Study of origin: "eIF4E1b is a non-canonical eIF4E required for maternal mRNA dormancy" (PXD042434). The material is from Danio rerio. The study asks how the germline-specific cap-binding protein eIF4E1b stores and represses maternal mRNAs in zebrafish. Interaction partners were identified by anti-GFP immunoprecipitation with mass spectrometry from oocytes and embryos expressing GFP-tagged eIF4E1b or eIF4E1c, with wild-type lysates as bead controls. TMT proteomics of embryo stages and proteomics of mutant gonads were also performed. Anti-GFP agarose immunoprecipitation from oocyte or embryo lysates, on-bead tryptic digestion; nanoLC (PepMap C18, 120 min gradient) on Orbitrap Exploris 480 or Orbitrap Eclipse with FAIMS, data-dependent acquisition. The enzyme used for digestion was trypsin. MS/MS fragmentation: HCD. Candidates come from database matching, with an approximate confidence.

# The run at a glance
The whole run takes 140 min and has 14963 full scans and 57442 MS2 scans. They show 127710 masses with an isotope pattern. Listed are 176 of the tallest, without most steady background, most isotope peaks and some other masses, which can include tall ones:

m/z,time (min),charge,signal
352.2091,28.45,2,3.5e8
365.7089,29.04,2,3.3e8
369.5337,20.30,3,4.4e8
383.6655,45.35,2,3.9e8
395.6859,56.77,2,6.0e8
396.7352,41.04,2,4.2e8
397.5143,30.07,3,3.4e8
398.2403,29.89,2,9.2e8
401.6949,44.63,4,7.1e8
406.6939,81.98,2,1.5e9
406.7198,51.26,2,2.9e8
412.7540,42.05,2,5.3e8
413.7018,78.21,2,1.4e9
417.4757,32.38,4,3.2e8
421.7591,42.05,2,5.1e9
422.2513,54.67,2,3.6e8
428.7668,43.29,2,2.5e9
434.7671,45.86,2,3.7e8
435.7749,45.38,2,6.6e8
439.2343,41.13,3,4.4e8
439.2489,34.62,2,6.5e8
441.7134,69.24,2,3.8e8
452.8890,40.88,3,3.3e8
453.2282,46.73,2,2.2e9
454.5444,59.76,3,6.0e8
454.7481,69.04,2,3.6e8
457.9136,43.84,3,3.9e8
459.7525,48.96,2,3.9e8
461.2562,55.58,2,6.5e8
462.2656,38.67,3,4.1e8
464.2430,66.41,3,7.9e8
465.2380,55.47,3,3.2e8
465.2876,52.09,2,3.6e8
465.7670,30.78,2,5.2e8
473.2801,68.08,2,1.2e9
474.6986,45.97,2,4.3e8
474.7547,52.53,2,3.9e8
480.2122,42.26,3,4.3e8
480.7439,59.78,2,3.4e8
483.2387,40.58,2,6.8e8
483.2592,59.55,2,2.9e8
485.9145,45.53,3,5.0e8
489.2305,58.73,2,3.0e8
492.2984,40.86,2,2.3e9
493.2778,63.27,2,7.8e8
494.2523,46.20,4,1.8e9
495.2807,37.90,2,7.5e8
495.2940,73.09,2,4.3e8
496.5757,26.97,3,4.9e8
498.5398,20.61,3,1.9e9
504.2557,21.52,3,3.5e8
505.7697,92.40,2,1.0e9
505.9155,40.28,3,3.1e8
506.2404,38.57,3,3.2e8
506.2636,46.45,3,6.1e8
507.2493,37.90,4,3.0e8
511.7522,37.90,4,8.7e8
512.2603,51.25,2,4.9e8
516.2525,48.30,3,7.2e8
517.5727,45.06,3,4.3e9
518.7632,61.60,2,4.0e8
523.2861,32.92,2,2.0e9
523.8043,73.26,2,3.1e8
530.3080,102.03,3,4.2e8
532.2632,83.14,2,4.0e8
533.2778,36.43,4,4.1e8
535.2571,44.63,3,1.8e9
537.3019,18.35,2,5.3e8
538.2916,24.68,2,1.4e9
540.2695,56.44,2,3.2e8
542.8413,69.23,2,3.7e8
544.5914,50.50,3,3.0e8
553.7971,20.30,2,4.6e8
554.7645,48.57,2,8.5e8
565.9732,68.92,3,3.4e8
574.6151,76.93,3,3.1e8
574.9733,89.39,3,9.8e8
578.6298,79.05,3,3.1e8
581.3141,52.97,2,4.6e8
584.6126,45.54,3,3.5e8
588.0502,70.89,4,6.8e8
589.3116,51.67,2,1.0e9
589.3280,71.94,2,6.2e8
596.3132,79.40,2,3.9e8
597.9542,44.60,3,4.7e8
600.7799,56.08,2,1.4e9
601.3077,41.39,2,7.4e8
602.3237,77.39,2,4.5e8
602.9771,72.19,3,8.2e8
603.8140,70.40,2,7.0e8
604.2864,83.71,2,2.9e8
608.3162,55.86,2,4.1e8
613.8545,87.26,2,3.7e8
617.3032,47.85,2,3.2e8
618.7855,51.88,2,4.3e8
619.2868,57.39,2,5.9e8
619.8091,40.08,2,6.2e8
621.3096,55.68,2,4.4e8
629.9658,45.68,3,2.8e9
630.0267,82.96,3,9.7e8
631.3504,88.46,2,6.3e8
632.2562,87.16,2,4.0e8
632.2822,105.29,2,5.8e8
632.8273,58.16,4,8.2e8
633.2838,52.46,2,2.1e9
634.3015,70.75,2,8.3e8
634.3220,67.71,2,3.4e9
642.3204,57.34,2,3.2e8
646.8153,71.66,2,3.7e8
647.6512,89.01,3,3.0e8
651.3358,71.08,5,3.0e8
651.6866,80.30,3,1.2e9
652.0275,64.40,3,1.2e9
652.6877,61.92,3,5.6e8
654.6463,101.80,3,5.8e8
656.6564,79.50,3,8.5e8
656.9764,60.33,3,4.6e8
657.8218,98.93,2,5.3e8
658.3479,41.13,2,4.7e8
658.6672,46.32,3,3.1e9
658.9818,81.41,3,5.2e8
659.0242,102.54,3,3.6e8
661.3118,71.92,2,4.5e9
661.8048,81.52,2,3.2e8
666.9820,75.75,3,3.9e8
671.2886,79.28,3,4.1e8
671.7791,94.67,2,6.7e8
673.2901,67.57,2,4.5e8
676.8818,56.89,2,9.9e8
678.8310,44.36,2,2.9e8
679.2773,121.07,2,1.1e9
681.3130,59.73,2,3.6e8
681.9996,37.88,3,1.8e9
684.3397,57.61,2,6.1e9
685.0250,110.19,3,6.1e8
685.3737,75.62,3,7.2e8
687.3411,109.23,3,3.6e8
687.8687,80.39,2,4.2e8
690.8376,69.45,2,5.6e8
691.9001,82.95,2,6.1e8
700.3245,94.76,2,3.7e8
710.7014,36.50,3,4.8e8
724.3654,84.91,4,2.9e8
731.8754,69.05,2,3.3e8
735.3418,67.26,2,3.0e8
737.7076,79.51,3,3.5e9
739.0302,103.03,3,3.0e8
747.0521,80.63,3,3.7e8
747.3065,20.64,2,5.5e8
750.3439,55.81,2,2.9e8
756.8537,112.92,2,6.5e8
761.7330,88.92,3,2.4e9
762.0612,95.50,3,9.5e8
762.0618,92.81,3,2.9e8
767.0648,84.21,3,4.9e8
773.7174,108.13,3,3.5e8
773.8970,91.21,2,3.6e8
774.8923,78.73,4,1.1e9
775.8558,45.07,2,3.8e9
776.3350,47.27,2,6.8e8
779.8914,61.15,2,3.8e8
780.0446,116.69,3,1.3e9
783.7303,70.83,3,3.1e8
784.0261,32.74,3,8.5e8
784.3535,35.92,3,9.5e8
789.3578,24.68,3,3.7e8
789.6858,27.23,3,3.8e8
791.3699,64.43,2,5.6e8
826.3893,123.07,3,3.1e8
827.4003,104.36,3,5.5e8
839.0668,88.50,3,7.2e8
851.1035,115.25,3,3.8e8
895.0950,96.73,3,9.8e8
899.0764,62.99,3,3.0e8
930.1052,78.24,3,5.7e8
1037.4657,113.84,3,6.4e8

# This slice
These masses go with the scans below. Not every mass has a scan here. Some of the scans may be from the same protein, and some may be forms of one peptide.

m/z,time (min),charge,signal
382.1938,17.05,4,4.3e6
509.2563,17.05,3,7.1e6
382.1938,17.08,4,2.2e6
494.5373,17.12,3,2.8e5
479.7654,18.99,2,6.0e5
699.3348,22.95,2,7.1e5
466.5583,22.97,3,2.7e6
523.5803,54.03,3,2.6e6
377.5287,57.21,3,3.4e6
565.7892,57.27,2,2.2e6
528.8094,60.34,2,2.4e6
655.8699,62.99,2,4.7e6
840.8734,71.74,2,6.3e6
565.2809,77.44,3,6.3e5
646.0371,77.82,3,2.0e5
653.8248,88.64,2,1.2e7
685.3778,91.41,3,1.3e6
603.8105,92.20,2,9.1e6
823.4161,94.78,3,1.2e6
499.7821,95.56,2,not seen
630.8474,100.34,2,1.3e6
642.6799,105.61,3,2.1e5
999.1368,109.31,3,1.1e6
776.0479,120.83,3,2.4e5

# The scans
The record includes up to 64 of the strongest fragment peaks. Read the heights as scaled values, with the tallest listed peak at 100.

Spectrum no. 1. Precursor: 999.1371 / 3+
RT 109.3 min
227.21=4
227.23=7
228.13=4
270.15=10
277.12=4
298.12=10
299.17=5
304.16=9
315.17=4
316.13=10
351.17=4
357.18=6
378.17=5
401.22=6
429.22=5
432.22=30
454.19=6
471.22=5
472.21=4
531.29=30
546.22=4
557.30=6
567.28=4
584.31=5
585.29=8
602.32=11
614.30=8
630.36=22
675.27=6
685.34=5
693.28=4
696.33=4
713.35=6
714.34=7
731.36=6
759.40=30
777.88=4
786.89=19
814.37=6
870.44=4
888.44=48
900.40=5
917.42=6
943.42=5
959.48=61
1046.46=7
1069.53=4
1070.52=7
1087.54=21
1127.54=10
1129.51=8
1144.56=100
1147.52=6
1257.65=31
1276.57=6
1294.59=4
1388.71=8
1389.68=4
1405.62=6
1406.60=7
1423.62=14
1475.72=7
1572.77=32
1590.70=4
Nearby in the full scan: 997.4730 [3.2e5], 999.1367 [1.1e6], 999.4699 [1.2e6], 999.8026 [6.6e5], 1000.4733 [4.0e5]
Potential peptides:
1) SSLSNLEGEETFEPSMLGQAEEVVQER	high
Source protein: T-complex protein 1 subunit alpha (tcp1, Q9W792)
Annotation:
internal NL 228.13
b3-H2O 270.15
internal FE 277.12
internal PSM-H2O 298.12
internal LGQ 299.17
y2 304.16
internal LSN 315.17
internal PSM 316.13
b4-H2O 357.18
internal ETF 378.17
internal PSML 429.22
y3 432.22
b5-H2O 471.22
b5-NH3 472.21
y4 531.29
b6-H2O 584.31
b6-NH3 585.29
b6 602.32
internal PSMLGQ 614.30
y5 630.36
b7-H2O 713.35
b7-NH3 714.34
b7 731.36
y6 759.40
y14-H2O(2+) 777.88
y14(2+) 786.89
y7-H2O 870.44
y7 888.44
b9-NH3 900.40
b9 917.42
y8 959.48
b10 1046.46
y9-H2O 1069.53
y9-NH3 1070.52
y9 1087.54
y10-NH3 1127.54
b11-H2O 1129.51
y10 1144.56
b11 1147.52
y11 1257.65
b12-H2O 1276.57
b12 1294.59
b13-H2O 1405.62
b13-NH3 1406.60
b13 1423.62
y13 1475.72
y14 1572.77
b15-NH3 1590.70

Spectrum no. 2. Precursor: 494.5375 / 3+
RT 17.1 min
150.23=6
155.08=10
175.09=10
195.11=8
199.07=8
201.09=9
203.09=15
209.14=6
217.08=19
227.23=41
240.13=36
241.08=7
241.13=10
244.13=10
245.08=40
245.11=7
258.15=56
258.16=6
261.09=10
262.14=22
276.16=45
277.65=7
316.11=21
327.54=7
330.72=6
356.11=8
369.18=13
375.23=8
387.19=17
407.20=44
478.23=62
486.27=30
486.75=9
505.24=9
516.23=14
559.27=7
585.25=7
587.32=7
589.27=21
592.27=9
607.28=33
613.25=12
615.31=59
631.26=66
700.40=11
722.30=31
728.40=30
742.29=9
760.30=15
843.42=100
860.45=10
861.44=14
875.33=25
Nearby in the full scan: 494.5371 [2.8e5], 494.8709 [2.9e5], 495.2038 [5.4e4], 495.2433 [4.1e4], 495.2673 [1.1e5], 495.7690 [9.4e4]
Potential peptides:
1) KEEEDEDEAMEK	high
Source protein: Pre-rRNA 2'-O-ribose RNA methyltransferase FTSJ3 isoform X1 (ftsj3, A0AC58IDS8)
Annotation:
internal AM-CO 175.09
internal EA 201.09
internal AM 203.09
internal ED-CO 217.08
b2-H2O 240.13
internal ED 245.08
b2 258.15
internal ME 261.09
y2 276.16
internal DEA 316.11
b3-H2O 369.18
b3 387.19
y3 407.20
y4 478.23
b4 516.23
y5-H2O 589.27
y5 607.28
b5-H2O 613.25
b5 631.26
y6 722.30
b6-H2O 742.29
b6 760.30
b7 875.33

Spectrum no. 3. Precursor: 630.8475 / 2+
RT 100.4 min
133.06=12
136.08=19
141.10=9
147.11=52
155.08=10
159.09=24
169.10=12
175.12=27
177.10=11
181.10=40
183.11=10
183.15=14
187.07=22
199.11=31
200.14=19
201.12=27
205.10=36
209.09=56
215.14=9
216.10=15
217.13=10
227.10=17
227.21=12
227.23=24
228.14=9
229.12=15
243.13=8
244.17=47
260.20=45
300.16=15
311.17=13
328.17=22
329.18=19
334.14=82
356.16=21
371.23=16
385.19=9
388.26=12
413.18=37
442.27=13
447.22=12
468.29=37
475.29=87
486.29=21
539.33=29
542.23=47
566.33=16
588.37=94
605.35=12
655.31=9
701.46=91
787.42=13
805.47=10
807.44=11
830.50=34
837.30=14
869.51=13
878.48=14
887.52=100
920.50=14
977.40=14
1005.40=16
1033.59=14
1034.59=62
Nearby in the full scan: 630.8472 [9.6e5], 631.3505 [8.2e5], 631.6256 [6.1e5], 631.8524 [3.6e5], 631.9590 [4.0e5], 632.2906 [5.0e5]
Potential peptides:
1) EPFGEILSQLK	high
Source protein: NAD(P)H-hydrate epimerase (naxe, Q6DHK1)
Annotation:
y1 147.11
internal FG-CO 177.10
internal LS-H2O 183.11
internal GE 187.07
a2 199.11
internal LS 201.12
internal FG 205.10
b2-H2O 209.09
internal EI-CO 215.14
internal SQ 216.10
b2 227.10
internal EI 243.13
y2 260.20
internal GEI 300.16
internal LSQ-H2O 311.17
internal LSQ 329.18
internal FGE 334.14
b3-H2O 356.16
y3-NH3 371.23
y3 388.26
b4-H2O 413.18
internal ILSQ 442.27
internal FGEI 447.22
y4 475.29
b5-H2O 542.23
y10(2+) 566.33
y5 588.37
b6-H2O 655.31
y6 701.46
y7 830.50
y8-H2O 869.51
y8 887.52
y9 1034.59

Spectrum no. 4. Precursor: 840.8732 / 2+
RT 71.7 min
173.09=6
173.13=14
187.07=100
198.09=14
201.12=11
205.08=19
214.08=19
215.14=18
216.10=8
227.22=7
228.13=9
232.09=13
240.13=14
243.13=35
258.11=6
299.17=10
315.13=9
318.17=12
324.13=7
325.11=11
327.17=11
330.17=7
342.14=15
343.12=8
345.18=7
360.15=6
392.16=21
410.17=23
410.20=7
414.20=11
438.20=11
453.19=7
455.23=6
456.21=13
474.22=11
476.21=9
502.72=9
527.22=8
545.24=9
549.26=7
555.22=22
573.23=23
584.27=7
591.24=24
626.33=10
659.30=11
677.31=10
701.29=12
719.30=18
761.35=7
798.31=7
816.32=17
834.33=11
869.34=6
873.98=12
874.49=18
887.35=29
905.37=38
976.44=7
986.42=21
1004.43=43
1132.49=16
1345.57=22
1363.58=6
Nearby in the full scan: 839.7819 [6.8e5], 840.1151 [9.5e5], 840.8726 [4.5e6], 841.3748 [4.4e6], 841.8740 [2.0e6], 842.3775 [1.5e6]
Potential peptides:
1) EGGPSYQDAVQSGSLEG	high
Source protein: T-complex protein 1 subunit alpha (tcp1, Q9W792)
Annotation:
internal SL-CO 173.13
b2 187.07
internal SL 201.12
y2 205.08
internal SGS-H2O 214.08
internal LE-CO 215.14
a3 216.10
internal VQ 228.13
internal SGS 232.09
internal LE 243.13
internal AVQ 299.17
internal QDA 315.13
y3 318.17
internal SLE 330.17
internal SGSL 345.18
internal QSGS 360.15
b5-H2O 410.17
internal QDAV 414.20
internal PSYQ 476.21
y6 549.26
b6-H2O 573.23
b6 591.24
y7-H2O 659.30
y7 677.31
b7-H2O 701.29
b7 719.30
b8-H2O 816.32
b8 834.33
b9-H2O 887.35
b9 905.37
a10 976.44
b10-H2O 986.42
b10 1004.43
b11 1132.49
b14-H2O 1345.57
b14 1363.58

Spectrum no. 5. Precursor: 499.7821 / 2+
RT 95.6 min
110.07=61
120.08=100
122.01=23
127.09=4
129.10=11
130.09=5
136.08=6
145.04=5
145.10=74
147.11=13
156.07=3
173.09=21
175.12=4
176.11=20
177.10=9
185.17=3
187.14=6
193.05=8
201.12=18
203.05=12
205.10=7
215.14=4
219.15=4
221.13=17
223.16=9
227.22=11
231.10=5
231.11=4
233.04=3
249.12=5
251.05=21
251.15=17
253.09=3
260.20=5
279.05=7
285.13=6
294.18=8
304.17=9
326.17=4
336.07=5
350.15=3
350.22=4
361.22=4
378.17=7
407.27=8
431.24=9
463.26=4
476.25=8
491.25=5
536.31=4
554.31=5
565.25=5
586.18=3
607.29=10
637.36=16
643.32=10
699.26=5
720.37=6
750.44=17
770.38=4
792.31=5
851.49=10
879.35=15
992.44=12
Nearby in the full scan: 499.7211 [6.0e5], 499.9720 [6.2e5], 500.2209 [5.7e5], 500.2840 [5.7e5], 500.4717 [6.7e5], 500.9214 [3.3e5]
Potential peptides:
1) FTITEFLK	high
Source protein: Pre-rRNA 2'-O-ribose RNA methyltransferase FTSJ3 isoform X1 (ftsj3, A0AC58IDS8)
Annotation:
imm. F 120.08
y1-H2O 129.10
y1-NH3 130.09
y1 147.11
a2 221.13
b2-H2O 231.11
b2 249.12
y2 260.20
internal TEF 378.17
y3 407.27
b4 463.26
internal ITEF 491.25
y4 536.31
y5 637.36
y6 750.44
y7 851.49

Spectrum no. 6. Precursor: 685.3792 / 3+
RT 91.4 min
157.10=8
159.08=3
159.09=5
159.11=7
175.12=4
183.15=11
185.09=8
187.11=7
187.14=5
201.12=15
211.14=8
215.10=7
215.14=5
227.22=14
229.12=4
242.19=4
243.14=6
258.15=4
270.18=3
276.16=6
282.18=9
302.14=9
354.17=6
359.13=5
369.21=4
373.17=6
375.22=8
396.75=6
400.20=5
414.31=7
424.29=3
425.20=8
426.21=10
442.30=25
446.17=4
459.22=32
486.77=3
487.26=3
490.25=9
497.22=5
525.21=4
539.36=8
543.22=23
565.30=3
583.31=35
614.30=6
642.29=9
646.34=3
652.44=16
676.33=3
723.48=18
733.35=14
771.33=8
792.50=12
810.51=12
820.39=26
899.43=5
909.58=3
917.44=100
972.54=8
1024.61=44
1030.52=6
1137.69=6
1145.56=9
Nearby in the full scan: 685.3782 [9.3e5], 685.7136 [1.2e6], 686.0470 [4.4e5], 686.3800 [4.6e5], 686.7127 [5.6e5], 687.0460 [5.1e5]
Potential peptides:
1) KITVPIASVDIPSGWDVEK	high
Source protein: NAD(P)H-hydrate epimerase (naxe, Q6DHK1)
Annotation:
internal PS-CO 157.10
internal AS 159.08
imm. W 159.09
internal SV-CO 159.11
internal PI-CO 183.15
internal PS 185.09
internal SV 187.11
internal IT-CO 187.14
internal TV 201.12
internal PI 211.14
internal VD 215.10
internal IT 215.14
internal DI 229.12
b2 242.19
y2-H2O 258.15
b5(2+) 270.18
y2 276.16
internal PIA 282.18
internal SVD 302.14
internal GWD 359.13
internal PIAS 369.21
internal ASVD 373.17
y3 375.22
b8-H2O(2+) 396.75
a4 414.31
b4-H2O 424.29
b4 442.30
internal SGWD 446.17
y8(2+) 459.22
y4 490.25
b5 539.36
internal PSGWD 543.22
internal PIASVD 583.31
y11-NH3(2+) 614.30
internal PSGWDV 642.29
b6 652.44
y5 676.33
b7 723.48
y6 733.35
b8-H2O 792.50
b8 810.51
y7 820.39
y8-H2O 899.43
b9 909.58
y8 917.44
b10 1024.61
y9 1030.52
b11 1137.69
y10 1145.56

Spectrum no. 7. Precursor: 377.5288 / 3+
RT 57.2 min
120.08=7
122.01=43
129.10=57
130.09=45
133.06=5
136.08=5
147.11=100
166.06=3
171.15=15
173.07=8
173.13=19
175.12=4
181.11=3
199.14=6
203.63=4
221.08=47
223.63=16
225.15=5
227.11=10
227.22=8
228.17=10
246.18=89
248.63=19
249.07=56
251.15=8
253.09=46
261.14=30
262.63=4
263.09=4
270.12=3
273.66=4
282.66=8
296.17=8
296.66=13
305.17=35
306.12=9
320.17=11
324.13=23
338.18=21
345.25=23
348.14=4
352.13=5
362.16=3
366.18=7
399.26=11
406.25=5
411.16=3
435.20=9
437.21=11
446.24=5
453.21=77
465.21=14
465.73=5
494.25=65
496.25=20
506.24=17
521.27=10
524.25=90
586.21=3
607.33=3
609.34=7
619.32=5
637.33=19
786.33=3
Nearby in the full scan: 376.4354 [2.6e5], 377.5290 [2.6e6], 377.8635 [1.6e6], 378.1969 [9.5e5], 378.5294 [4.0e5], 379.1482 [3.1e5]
Potential peptides:
1) SLHDALC[+45.9877]VVK	fairly high
Source protein: T-complex protein 1 subunit alpha (tcp1, Q9W792)
Annotation:
y1-H2O 129.10
y1-NH3 130.09
y1 147.11
internal VV-CO 171.15
y3(2+) 173.13
internal VV 199.14
internal C[+45.9877]V-CO 221.08
b4(2+) 227.11
y2-H2O 228.17
y2 246.18
internal C[+45.9877]V 249.07
internal LH 251.15
internal HD 253.09
b5(2+) 262.63
internal LC[+45.9877] 263.09
b3-H2O 320.17
internal HDA 324.13
b3 338.18
y3 345.25
internal C[+45.9877]VV 348.14
internal LC[+45.9877]V 362.16
internal LHD 366.18
b4-H2O 435.20
internal LHDA 437.21
b4 453.21
y8(2+) 465.73
y4 494.25
a5 496.25
b5-H2O 506.24
b5 524.25
y5 607.33
a6 609.34
b6-H2O 619.32
b6 637.33
b7 786.33

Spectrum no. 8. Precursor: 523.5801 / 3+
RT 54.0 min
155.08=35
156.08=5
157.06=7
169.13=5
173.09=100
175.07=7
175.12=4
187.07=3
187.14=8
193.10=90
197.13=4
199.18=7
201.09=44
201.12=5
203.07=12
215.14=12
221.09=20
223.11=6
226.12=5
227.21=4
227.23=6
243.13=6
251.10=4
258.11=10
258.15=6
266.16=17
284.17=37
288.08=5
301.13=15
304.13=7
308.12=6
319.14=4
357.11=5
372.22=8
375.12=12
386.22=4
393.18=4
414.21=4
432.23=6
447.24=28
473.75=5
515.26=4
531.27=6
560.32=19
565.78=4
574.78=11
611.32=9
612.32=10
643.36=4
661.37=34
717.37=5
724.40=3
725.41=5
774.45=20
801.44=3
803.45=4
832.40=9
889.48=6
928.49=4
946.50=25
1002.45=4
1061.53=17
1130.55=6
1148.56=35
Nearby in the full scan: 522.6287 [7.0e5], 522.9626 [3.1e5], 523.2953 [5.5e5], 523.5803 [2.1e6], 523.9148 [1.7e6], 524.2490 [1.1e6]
Potential peptides:
1) AEGYSDGDLTLYHK	high
Source protein: Pre-rRNA 2'-O-ribose RNA methyltransferase FTSJ3 isoform X1 (ftsj3, A0AC58IDS8)
Annotation:
a2 173.09
internal SD-CO 175.07
internal EG 187.07
internal LT-CO 187.14
internal GY-CO 193.10
internal LT-H2O 197.13
b2 201.09
internal SD 203.07
internal LT 215.14
internal GY 221.09
internal YS-CO 223.11
internal YS 251.10
b3 258.11
y2-H2O 266.16
y2 284.17
internal DGD 288.08
internal YH 301.13
internal GYS 308.12
internal SDGD 375.12
internal LYH 414.21
y3 447.24
y8(2+) 473.75
internal TLYH 515.26
y9(2+) 531.27
y4 560.32
y10-H2O(2+) 565.78
y10(2+) 574.78
y5-H2O 643.36
y5 661.37
y6 774.45
y7 889.48
y8-H2O 928.49
y8 946.50
y9 1061.53
y10-H2O 1130.55
y10 1148.56

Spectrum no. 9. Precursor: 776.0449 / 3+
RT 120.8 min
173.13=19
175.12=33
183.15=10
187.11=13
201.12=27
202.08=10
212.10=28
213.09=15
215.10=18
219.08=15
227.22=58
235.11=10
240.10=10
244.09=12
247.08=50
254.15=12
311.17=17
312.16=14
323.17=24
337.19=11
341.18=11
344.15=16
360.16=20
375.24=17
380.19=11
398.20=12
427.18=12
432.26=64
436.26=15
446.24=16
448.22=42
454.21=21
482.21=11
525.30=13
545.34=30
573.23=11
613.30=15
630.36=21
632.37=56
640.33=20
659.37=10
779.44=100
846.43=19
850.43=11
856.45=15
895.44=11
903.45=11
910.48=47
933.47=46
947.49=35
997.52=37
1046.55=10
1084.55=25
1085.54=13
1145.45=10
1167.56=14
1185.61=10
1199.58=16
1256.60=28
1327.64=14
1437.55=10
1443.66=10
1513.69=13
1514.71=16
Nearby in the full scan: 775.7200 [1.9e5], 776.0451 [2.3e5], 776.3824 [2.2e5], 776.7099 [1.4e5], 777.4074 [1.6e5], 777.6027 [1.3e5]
Potential peptides:
1) MDLPGVSIADAGDSSMFSLGSIR	high
Source protein: Pre-rRNA 2'-O-ribose RNA methyltransferase FTSJ3 isoform X1 (ftsj3, A0AC58IDS8)
Annotation:
internal SI-CO 173.13
y1 175.12
internal VS 187.11
internal SI 201.12
a2 219.08
internal FS 235.11
internal DAG 244.09
b2 247.08
internal PGV 254.15
internal PGVS 341.18
b3 360.16
y3 375.24
y4 432.26
internal PGVSIA 525.30
y5 545.34
b6 613.30
y6 632.37
y7 779.44
y8 910.48
y9 997.52
y10 1084.55
y11 1199.58
y12 1256.60
y13 1327.64
y15 1513.69

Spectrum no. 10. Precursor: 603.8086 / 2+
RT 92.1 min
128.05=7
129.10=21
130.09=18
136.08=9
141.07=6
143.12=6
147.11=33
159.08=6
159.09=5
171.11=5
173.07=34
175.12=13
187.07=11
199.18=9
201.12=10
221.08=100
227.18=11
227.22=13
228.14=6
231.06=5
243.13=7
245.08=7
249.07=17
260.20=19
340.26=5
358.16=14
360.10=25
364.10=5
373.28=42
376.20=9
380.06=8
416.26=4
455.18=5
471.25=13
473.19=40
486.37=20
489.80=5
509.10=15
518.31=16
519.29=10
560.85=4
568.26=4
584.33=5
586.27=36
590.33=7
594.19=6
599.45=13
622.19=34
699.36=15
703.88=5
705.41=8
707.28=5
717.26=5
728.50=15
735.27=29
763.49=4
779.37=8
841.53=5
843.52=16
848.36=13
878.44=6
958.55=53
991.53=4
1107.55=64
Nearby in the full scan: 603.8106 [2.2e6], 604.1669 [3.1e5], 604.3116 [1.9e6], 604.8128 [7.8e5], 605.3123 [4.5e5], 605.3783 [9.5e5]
Potential peptides:
1) VC[+45.9877]DDELILIK	fairly high
Source protein: T-complex protein 1 subunit alpha (tcp1, Q9W792)
Annotation:
y1-H2O 129.10
y1-NH3 130.09
y1 147.11
internal LI-CO 199.18
a2 221.08
internal LI 227.18
b2-H2O 231.06
internal EL 243.13
internal DE 245.08
b2 249.07
y2 260.20
internal LIL 340.26
internal DEL 358.16
internal DDE 360.10
b3 364.10
y3 373.28
internal C[+45.9877]DD 380.06
internal DELI 471.25
internal DDEL 473.19
y4 486.37
internal C[+45.9877]DDE 509.10
y5 599.45
y6 728.50
y7 843.52
y8 958.55
y9 1107.55

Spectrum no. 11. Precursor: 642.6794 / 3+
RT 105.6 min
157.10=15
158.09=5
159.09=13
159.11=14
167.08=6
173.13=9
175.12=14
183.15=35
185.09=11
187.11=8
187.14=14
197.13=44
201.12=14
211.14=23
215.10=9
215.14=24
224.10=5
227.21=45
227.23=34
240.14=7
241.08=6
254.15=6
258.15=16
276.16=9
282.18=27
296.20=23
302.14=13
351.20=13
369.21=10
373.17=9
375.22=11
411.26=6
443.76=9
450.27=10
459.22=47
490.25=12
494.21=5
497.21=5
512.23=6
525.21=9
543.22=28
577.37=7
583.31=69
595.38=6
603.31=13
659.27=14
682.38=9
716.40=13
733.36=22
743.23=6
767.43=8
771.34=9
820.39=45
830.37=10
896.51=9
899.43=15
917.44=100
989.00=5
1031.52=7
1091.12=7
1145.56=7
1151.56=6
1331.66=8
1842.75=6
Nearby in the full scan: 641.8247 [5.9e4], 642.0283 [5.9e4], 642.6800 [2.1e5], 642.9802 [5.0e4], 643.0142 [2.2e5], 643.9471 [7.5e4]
Relative to scan 6, the neutral mass is about 128.10 Da lighter. Recurring here: that scan's y2, y3, y4, y6, y7, y8, y8(2+) and y10. Moved by the same mass: that scan's b5 to 411.26 (b4 here), b7 to 595.38 (b6 here), b10 to 896.51 (b9 here).
Potential peptides:
1) ITVPIASVDIPSGWDVEK	high
Source protein: NAD(P)H-hydrate epimerase (naxe, Q6DHK1)
Annotation:
internal PS-CO 157.10
imm. W 159.09
internal SV-CO 159.11
internal PS-H2O 167.08
internal TV-CO 173.13
internal PI-CO 183.15
internal PS 185.09
internal SV 187.11
a2 187.14
b2-H2O 197.13
internal TV 201.12
internal PI 211.14
internal VD 215.10
b2 215.14
y2-H2O 258.15
y2 276.16
internal PIA 282.18
b3-H2O 296.20
internal SVD 302.14
internal PIAS 369.21
internal ASVD 373.17
y3 375.22
b4 411.26
y8(2+) 459.22
y4 490.25
internal PSGWD 543.22
b6-H2O 577.37
internal PIASVD 583.31
b6 595.38
y6 733.36
y7 820.39
b9 896.51
y8-H2O 899.43
y8 917.44
y10 1145.56
y12 1331.66

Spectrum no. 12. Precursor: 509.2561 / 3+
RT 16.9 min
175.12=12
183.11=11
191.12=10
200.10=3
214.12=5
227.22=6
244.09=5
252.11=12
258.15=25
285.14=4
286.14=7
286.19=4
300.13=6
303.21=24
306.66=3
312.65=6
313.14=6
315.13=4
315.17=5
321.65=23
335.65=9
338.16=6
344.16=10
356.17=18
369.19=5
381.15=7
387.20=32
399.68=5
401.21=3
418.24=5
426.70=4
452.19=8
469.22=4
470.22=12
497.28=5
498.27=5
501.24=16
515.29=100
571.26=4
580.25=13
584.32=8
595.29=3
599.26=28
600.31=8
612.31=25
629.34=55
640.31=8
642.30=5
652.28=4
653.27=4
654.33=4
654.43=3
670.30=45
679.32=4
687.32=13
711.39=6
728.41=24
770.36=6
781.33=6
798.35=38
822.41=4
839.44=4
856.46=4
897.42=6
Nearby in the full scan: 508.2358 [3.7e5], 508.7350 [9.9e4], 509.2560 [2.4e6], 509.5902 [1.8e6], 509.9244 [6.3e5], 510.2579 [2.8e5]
Potential peptides:
1) AFHNEAQVNPDRK	high
Source protein: T-complex protein 1 subunit alpha (tcp1, Q9W792)
Annotation:
a2 191.12
internal AQ 200.10
internal VN 214.12
internal NE 244.09
internal HN 252.11
y4(2+) 258.15
internal FH 285.14
y2-NH3 286.19
b5(2+) 300.13
y2 303.21
y5-NH3(2+) 306.66
internal NEA 315.13
y5(2+) 315.17
b6(2+) 335.65
b3-H2O 338.16
b3 356.17
internal PDR 369.19
internal HNE 381.15
b7(2+) 399.68
y3-NH3 401.21
y3 418.24
internal HNEA 452.19
b4 470.22
y4-H2O 497.28
y4-NH3 498.27
y4 515.29
a5 571.26
b5 599.26
y5-NH3 612.31
y5 629.34
a6 642.30
b6-H2O 652.28
b6-NH3 653.27
y11(2+) 654.33
b6 670.30
y6-NH3 711.39
y6 728.41
a7 770.36
b7-NH3 781.33
b7 798.35
y7-NH3 839.44
y7 856.46
b8 897.42

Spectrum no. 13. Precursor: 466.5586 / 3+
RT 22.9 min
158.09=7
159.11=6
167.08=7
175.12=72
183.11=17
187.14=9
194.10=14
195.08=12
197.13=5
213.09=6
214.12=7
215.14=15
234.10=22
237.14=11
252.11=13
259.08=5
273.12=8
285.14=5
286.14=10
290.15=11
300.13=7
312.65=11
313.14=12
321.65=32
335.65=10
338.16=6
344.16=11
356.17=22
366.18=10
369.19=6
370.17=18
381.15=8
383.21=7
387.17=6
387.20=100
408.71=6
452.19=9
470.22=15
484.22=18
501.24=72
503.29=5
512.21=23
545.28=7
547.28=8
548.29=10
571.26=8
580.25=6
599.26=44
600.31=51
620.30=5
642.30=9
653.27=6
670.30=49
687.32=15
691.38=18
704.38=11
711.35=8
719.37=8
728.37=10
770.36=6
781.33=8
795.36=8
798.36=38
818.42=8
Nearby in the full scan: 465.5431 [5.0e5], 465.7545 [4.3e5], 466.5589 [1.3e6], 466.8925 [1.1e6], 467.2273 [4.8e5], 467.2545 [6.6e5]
Compared with scan 12, the neutral mass is about 128.09 Da lighter. Recurring here: scan 12's b3, b4, b5, b5(2+), b6, b6(2+) and b7. Moved by the same mass, divided by the ion's charge: that scan's y2 to 175.12 (y1 here), y3 to 290.15 (y2 here), y4 to 387.20 (y3 here), y4(2+) to 194.10 (y3(2+) here), y5 to 501.24 (y4 here).
Potential peptides:
1) AFHNEAQVNPDR	high
Source protein: T-complex protein 1 subunit alpha (tcp1, Q9W792)
Annotation:
y1-NH3 158.09
y1 175.12
y3(2+) 194.10
internal PD 213.09
internal VN 214.12
internal HN 252.11
y2-NH3 273.12
internal FH 285.14
y2 290.15
b5(2+) 300.13
b6(2+) 335.65
b3-H2O 338.16
b3 356.17
y3-H2O 369.19
y3-NH3 370.17
internal HNE 381.15
y3 387.20
internal HNEA 452.19
b4 470.22
y4-NH3 484.22
y4 501.24
a5 571.26
b5 599.26
y5 600.31
a6 642.30
b6-NH3 653.27
b6 670.30
y6-NH3 711.35
y6 728.37
a7 770.36
b7-NH3 781.33
b7 798.36

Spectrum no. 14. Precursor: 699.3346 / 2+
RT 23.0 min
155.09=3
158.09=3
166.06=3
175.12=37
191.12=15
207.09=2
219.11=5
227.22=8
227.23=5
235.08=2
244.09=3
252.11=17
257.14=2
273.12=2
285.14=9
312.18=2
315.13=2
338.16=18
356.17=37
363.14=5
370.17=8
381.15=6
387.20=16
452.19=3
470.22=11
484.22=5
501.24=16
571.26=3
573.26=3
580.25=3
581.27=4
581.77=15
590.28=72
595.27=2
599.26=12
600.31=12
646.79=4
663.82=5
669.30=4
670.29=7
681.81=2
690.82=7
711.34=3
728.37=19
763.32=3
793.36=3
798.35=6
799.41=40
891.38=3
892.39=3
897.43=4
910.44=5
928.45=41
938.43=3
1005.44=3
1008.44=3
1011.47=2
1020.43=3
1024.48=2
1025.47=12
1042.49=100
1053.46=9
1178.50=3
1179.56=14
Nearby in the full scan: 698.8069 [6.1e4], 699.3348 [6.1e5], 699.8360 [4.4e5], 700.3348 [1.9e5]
The same neutral mass as scan 13, in a different charge state and at about the same time. Recurring here: that scan's b5, b6, b7, y1, y3, y4, y5 and y6.
Potential peptides:
1) AFHNEAQVNPDR	high
Source protein: T-complex protein 1 subunit alpha (tcp1, Q9W792)
Annotation:
y1-NH3 158.09
y1 175.12
a2 191.12
b2 219.11
internal NE 244.09
internal HN 252.11
internal FH-CO 257.14
y2-NH3 273.12
internal FH 285.14
internal NEA 315.13
b3-H2O 338.16
b3 356.17
internal HNE-H2O 363.14
y3-NH3 370.17
internal HNE 381.15
y3 387.20
internal HNEA 452.19
b4 470.22
y4-NH3 484.22
y4 501.24
a5 571.26
y10-H2O(2+) 581.27
y10-NH3(2+) 581.77
y10(2+) 590.28
b5 599.26
y5 600.31
y11(2+) 663.82
b6 670.29
parent-NH3(2+) 690.82
y6-NH3 711.34
y6 728.37
b7 798.35
y7 799.41
b8 897.43
y8-H2O 910.44
y8 928.45
b9 1011.47
y9-H2O 1024.48
y9-NH3 1025.47
y9 1042.49
y10 1179.56

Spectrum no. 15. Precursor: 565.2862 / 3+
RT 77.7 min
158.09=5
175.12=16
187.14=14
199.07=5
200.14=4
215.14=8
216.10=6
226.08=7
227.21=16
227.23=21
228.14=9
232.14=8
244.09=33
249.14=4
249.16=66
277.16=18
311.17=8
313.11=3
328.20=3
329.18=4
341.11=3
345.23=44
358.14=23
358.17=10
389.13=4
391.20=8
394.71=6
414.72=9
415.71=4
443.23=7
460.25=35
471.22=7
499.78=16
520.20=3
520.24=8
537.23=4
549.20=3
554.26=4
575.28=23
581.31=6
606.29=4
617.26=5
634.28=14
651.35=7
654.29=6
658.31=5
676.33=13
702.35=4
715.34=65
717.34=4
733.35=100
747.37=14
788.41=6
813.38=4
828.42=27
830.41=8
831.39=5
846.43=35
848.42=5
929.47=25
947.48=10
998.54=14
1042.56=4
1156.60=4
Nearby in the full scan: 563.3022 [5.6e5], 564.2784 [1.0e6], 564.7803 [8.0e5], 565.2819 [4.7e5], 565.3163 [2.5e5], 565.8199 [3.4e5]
Potential peptides:
1) YINENLTIGTDDLGR	high
Source protein: T-complex protein 1 subunit alpha (tcp1, Q9W792)
Annotation:
y1-NH3 158.09
y1 175.12
internal LT-CO 187.14
internal IN-CO 200.14
internal LT 215.14
internal NE-CO 216.10
internal NE-H2O 226.08
internal IN 228.14
y2 232.14
internal NE 244.09
a2 249.16
b2 277.16
internal NLT-H2O 311.17
y3-NH3 328.20
internal NLT 329.18
y3 345.23
internal NEN 358.14
y7-H2O(2+) 358.17
internal GTDD 389.13
b3 391.20
y8-H2O(2+) 414.72
y4-NH3 443.23
y4 460.25
internal INEN 471.22
b4 520.24
y5 575.28
a5 606.29
b5-NH3 617.26
b5 634.28
y6-H2O 658.31
y6 676.33
y7-H2O 715.34
y7 733.35
b6 747.37
y8-H2O 828.42
b7-H2O 830.41
b7-NH3 831.39
y8 846.43
b7 848.42
y9-H2O 929.47
y9 947.48
y10-H2O 1042.56
y11-H2O 1156.60

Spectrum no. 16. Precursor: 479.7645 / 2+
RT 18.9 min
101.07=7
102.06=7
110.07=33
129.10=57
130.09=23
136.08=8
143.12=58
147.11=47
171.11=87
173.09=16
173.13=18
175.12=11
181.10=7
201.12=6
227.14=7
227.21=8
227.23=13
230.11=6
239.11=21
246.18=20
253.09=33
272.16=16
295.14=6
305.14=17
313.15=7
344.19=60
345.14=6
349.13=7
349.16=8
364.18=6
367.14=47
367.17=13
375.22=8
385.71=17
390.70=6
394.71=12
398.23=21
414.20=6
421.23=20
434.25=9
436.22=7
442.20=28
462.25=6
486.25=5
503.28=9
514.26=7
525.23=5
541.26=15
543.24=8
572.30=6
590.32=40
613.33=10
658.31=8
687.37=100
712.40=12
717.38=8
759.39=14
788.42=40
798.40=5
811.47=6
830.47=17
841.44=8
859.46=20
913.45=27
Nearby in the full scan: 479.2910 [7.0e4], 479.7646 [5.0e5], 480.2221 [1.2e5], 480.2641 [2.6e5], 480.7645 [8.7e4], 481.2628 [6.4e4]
Potential peptides:
1) VATPSQEVK	high
Source protein: Pre-rRNA 2'-O-ribose RNA methyltransferase FTSJ3 isoform X1 (ftsj3, A0AC58IDS8)
Annotation:
imm. Q 101.07
imm. E 102.06
y1-H2O 129.10
y1-NH3 130.09
a2 143.12
y1 147.11
b2 171.11
internal AT 173.09
y2 246.18
b3 272.16
internal PSQ-H2O 295.14
internal PSQ 313.15
y6(2+) 344.19
internal SQE 345.14
y3 375.22
y7-H2O(2+) 385.71
y7(2+) 394.71
internal TPSQ 414.20
y8-H2O(2+) 421.23
internal PSQE 442.20
y4-NH3 486.25
y4 503.28
internal PSQEV 541.26
y5-H2O 572.30
y5 590.32
y6 687.37
y7 788.42
y8-H2O 841.44
y8 859.46

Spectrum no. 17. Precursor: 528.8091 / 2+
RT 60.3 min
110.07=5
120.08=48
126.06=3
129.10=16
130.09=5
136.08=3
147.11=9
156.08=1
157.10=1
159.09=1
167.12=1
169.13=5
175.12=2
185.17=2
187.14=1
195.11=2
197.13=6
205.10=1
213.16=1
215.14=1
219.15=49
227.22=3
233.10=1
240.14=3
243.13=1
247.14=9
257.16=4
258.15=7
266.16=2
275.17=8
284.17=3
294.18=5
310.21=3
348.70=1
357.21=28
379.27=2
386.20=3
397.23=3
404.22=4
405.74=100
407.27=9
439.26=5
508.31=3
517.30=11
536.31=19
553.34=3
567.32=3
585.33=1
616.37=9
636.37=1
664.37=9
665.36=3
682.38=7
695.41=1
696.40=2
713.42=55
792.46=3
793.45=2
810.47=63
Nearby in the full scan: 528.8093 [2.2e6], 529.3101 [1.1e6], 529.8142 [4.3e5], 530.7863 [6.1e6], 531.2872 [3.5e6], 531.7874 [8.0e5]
Potential peptides:
1) FVPPVLEQK	high
Source protein: NAD(P)H-hydrate epimerase (naxe, Q6DHK1)
Annotation:
imm. F 120.08
y1-H2O 129.10
y1-NH3 130.09
y1 147.11
internal PP-CO 167.12
internal VP-CO 169.13
internal VL-CO 185.17
internal PP 195.11
internal VP 197.13
internal VL 213.16
internal LE-CO 215.14
a2 219.15
internal LE 243.13
b2 247.14
y2-H2O 257.16
y2-NH3 258.15
y2 275.17
internal VPP 294.18
internal PVL 310.21
y6-NH3(2+) 348.70
y6(2+) 357.21
y3-H2O 386.20
y7-NH3(2+) 397.23
y3 404.22
y7(2+) 405.74
internal PPVL 407.27
internal PVLE 439.26
y4 517.30
internal PPVLE 536.31
internal PVLEQ 567.32
y5 616.37
internal PPVLEQ 664.37
y6-H2O 695.41
y6-NH3 696.40
y6 713.42
y7-H2O 792.46
y7-NH3 793.45
y7 810.47

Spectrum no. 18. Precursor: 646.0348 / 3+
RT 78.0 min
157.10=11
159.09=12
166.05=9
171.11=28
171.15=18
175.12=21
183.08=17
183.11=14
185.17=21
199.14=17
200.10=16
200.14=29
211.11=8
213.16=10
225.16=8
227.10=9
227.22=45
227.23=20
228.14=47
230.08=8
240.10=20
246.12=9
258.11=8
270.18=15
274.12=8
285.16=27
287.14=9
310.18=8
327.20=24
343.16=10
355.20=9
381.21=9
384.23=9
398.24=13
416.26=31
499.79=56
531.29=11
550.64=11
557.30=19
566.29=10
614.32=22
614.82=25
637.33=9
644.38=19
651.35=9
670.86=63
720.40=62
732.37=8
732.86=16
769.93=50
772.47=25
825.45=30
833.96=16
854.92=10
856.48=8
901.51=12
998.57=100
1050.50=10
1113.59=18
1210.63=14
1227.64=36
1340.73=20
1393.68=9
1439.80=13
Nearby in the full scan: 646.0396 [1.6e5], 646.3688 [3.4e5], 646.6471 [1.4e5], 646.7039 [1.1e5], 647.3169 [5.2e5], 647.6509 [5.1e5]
Potential peptides:
1) LGVQVVINDPEKLDQIR	high
Source protein: T-complex protein 1 subunit alpha (tcp1, Q9W792)
Annotation:
internal GV 157.10
b2 171.11
internal VV-CO 171.15
y1 175.12
internal VI-CO 185.17
internal VV 199.14
internal VQ-CO 200.14
internal VI 213.16
internal PE 227.10
internal VQ 228.14
internal ND 230.08
b3 270.18
internal GVQ 285.16
internal VQV 327.20
internal IND 343.16
internal PEK 355.20
b4-NH3 381.21
internal GVQV 384.23
b4 398.24
y3 416.26
y8(2+) 499.79
y4 531.29
y9(2+) 557.30
y10(2+) 614.32
y10(2+) isotope 614.82
y5 644.38
y11(2+) 670.86
y12(2+) 720.40
y13(2+) 769.93
y6 772.47
y14-NH3(2+) 825.45
y14(2+) 833.96
y7 901.51
y8 998.57
y9 1113.59
y10 1227.64
y11 1340.73
y12 1439.80

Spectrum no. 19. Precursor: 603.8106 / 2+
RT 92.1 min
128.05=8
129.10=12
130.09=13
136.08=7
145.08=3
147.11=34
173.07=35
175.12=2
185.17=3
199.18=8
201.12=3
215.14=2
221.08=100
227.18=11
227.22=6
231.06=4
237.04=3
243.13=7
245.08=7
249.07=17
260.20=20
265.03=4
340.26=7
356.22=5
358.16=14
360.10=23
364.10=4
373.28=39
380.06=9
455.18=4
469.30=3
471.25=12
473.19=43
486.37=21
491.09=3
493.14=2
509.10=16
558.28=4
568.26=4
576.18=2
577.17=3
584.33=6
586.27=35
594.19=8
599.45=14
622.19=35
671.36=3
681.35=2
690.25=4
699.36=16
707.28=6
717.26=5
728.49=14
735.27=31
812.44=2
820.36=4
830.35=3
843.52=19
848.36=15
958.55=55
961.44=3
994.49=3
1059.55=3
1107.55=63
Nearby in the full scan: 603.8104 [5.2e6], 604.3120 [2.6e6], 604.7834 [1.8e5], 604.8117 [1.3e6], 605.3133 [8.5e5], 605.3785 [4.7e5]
The same precursor as scan 10 and at about the same time. The peaks in common include scan 10's y2, y3, y4, y5, y6, y7, y8 and y9.
Potential peptides:
1) VC[+45.9877]DDELILIK	fairly high
Source protein: T-complex protein 1 subunit alpha (tcp1, Q9W792)
Annotation:
y1-H2O 129.10
y1-NH3 130.09
y1 147.11
internal LI-CO 199.18
internal EL-CO 215.14
a2 221.08
internal LI 227.18
b2-H2O 231.06
internal C[+45.9877]D-CO 237.04
internal EL 243.13
internal DE 245.08
b2 249.07
y2 260.20
internal C[+45.9877]D 265.03
internal LIL 340.26
internal ELI 356.22
internal DEL 358.16
internal DDE 360.10
b3 364.10
y3 373.28
internal C[+45.9877]DD 380.06
internal ELIL 469.30
internal DELI 471.25
internal DDEL 473.19
y4 486.37
internal C[+45.9877]DDE 509.10
y5 599.45
y6 728.49
y7 843.52
y8 958.55
y9 1107.55

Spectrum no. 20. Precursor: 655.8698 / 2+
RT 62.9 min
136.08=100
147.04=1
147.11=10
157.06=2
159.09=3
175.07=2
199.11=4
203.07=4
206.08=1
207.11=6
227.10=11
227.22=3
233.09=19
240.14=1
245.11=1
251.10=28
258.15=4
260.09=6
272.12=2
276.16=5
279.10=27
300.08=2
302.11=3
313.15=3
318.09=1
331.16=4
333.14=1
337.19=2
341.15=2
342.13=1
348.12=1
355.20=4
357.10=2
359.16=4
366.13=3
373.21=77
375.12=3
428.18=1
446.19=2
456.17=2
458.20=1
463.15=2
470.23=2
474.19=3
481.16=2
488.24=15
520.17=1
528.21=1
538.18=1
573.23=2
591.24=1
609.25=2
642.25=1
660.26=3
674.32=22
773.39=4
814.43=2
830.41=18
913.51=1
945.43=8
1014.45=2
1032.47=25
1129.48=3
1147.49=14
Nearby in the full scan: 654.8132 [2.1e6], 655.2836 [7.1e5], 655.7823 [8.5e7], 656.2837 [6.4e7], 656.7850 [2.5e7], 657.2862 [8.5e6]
Against scan 18, this peptide measures about 625.36 Da lighter. Moved by the same mass: scan 18's y6 to 147.11 (y1 here), y7 to 276.16 (y2 here), y8 to 373.21 (y3 here), y9 to 488.24 (y4 here), y12 to 814.43 (y7 here).
Potential peptides:
1) LGVQVVINDPEK	high
Source protein: T-complex protein 1 subunit alpha (tcp1, Q9W792)
Annotation:
y1 147.11
y2-H2O 258.15
y2 276.16
internal DPE 342.13
y3-H2O 355.20
y3 373.21
internal NDPE 456.17
y4-H2O 470.23
y4 488.24
y7 814.43
y8 913.51

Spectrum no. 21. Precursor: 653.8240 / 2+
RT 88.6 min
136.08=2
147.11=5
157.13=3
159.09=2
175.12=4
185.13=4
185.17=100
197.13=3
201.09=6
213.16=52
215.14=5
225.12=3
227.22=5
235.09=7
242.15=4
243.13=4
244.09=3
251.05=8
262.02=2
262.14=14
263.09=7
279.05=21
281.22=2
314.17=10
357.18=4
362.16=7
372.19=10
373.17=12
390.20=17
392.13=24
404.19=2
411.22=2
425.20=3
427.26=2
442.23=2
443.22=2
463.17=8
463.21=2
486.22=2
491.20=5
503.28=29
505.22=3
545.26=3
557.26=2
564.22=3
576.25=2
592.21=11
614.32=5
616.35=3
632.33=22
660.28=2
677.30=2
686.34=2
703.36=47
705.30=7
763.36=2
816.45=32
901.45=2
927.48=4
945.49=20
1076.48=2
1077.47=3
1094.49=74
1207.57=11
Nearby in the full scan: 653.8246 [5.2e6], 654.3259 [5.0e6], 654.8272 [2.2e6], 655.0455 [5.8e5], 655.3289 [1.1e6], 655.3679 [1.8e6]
Potential peptides:
1) VLC[+45.9877]ELAELQDK	fairly high
Source protein: T-complex protein 1 subunit alpha (tcp1, Q9W792)
Annotation:
y1 147.11
internal LA-CO 157.13
internal LA 185.13
a2 185.17
internal AE 201.09
b2 213.16
internal EL-CO 215.14
internal EL-H2O 225.12
internal LC[+45.9877]-CO 235.09
internal LQ 242.15
internal EL 243.13
internal QD 244.09
internal C[+45.9877]E-CO 251.05
y2 262.14
internal LC[+45.9877] 263.09
internal C[+45.9877]E 279.05
internal ELA 314.17
internal LQD 357.18
b3 362.16
y3-H2O 372.19
y3-NH3 373.17
y3 390.20
internal LC[+45.9877]E 392.13
internal LAEL 427.26
internal AELQ 442.23
internal ELAE 443.22
internal C[+45.9877]ELA 463.17
a4 463.21
internal ELQD 486.22
b4 491.20
y4 503.28
internal LC[+45.9877]EL 505.22
y5-H2O 614.32
y5 632.33
y6-NH3 686.34
y6 703.36
y7 816.45
y8-H2O 927.48
y8 945.49
y9-H2O 1076.48
y9-NH3 1077.47
y9 1094.49
y10 1207.57

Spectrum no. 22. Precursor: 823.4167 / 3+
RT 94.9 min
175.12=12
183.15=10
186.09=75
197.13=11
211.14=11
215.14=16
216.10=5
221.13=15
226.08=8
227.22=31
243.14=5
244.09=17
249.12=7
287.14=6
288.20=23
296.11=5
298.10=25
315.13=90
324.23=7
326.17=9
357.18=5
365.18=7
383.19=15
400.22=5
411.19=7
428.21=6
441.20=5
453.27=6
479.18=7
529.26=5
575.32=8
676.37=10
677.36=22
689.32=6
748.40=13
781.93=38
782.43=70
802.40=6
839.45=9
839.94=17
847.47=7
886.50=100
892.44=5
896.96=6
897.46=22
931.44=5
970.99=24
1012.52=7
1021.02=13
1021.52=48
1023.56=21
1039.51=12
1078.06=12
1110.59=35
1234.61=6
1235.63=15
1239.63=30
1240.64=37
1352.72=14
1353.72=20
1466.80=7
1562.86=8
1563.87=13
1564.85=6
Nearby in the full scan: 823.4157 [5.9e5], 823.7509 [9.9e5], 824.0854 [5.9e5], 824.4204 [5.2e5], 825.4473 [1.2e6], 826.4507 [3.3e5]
Potential peptides:
1) ANEITFDDPLLESHPLTSAEIR	high
Source protein: Pre-rRNA 2'-O-ribose RNA methyltransferase FTSJ3 isoform X1 (ftsj3, A0AC58IDS8)
Annotation:
y1 175.12
internal PL-CO 183.15
b2 186.09
internal IT-H2O 197.13
internal PL 211.14
internal IT 215.14
internal NE-CO 216.10
internal TF-CO 221.13
internal NE-H2O 226.08
internal EI 243.14
internal NE 244.09
internal TF 249.12
a3 287.14
y2 288.20
b3-NH3 298.10
b3 315.13
internal PLL 324.23
internal DPL 326.17
internal NEI 357.18
y3-NH3 400.22
b4-NH3 411.19
b4 428.21
internal DDPL 441.20
internal PLLE 453.27
internal TFDD 479.18
b5 529.26
y5 575.32
y6 676.37
internal PLLESH 677.36
y14(2+) 781.93
y14(2+) isotope 782.43
y15(2+) 839.45
y15(2+) isotope 839.94
y8 886.50
y16(2+) 896.96
y18(2+) 1021.02
y9 1023.56
y10 1110.59
y11 1239.63
y11 isotope 1240.64
y12 1352.72
y12 isotope 1353.72
y14 1562.86
y14 isotope 1563.87

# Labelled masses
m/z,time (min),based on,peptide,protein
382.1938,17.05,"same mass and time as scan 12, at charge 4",AFHNEAQVNPDRK,tcp1
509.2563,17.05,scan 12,AFHNEAQVNPDRK,tcp1
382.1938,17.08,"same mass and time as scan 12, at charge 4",AFHNEAQVNPDRK,tcp1
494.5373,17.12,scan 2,KEEEDEDEAMEK,ftsj3
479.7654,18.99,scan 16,VATPSQEVK,ftsj3
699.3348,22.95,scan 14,AFHNEAQVNPDR,tcp1
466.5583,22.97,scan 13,AFHNEAQVNPDR,tcp1
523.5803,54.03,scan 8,AEGYSDGDLTLYHK,ftsj3
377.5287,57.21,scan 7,SLHDALC[+45.9877]VVK,tcp1
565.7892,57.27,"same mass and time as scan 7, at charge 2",SLHDALC[+45.9877]VVK,tcp1
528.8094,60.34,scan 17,FVPPVLEQK,naxe
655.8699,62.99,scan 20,LGVQVVINDPEK,tcp1
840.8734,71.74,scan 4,EGGPSYQDAVQSGSLEG,tcp1
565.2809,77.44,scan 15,YINENLTIGTDDLGR,tcp1
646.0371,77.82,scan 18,LGVQVVINDPEKLDQIR,tcp1
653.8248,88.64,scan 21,VLC[+45.9877]ELAELQDK,tcp1
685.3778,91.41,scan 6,KITVPIASVDIPSGWDVEK,naxe
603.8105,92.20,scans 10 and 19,VC[+45.9877]DDELILIK,tcp1
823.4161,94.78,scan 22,ANEITFDDPLLESHPLTSAEIR,ftsj3
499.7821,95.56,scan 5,FTITEFLK,ftsj3
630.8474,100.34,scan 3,EPFGEILSQLK,naxe
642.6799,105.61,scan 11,ITVPIASVDIPSGWDVEK,naxe
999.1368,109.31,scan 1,SSLSNLEGEETFEPSMLGQAEEVVQER,tcp1
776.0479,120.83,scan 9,MDLPGVSIADAGDSSMFSLGSIR,ftsj3

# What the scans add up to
- Scans 1, 4, 7, 10, 12, 13, 14, 15, 18, 19, 20 and 21: 10 peptides of T-complex protein 1 subunit alpha (tcp1, Q9W792). These scans cover residues 75-85, 132-146, 249-265, 330-366, 392-401, 470-482 and 540-556 of its 556 residues.
- Scans 2, 5, 8, 9, 16 and 22: 6 peptides of Pre-rRNA 2'-O-ribose RNA methyltransferase FTSJ3 isoform X1 (ftsj3, A0AC58IDS8). These scans cover residues 238-259, 270-291, 357-368, 403-425 and 583-591 of its 856 residues.
- Scans 3, 6, 11 and 17: 4 peptides of NAD(P)H-hydrate epimerase (naxe, Q6DHK1). These scans cover residues 193-222 and 257-265 of its 283 residues.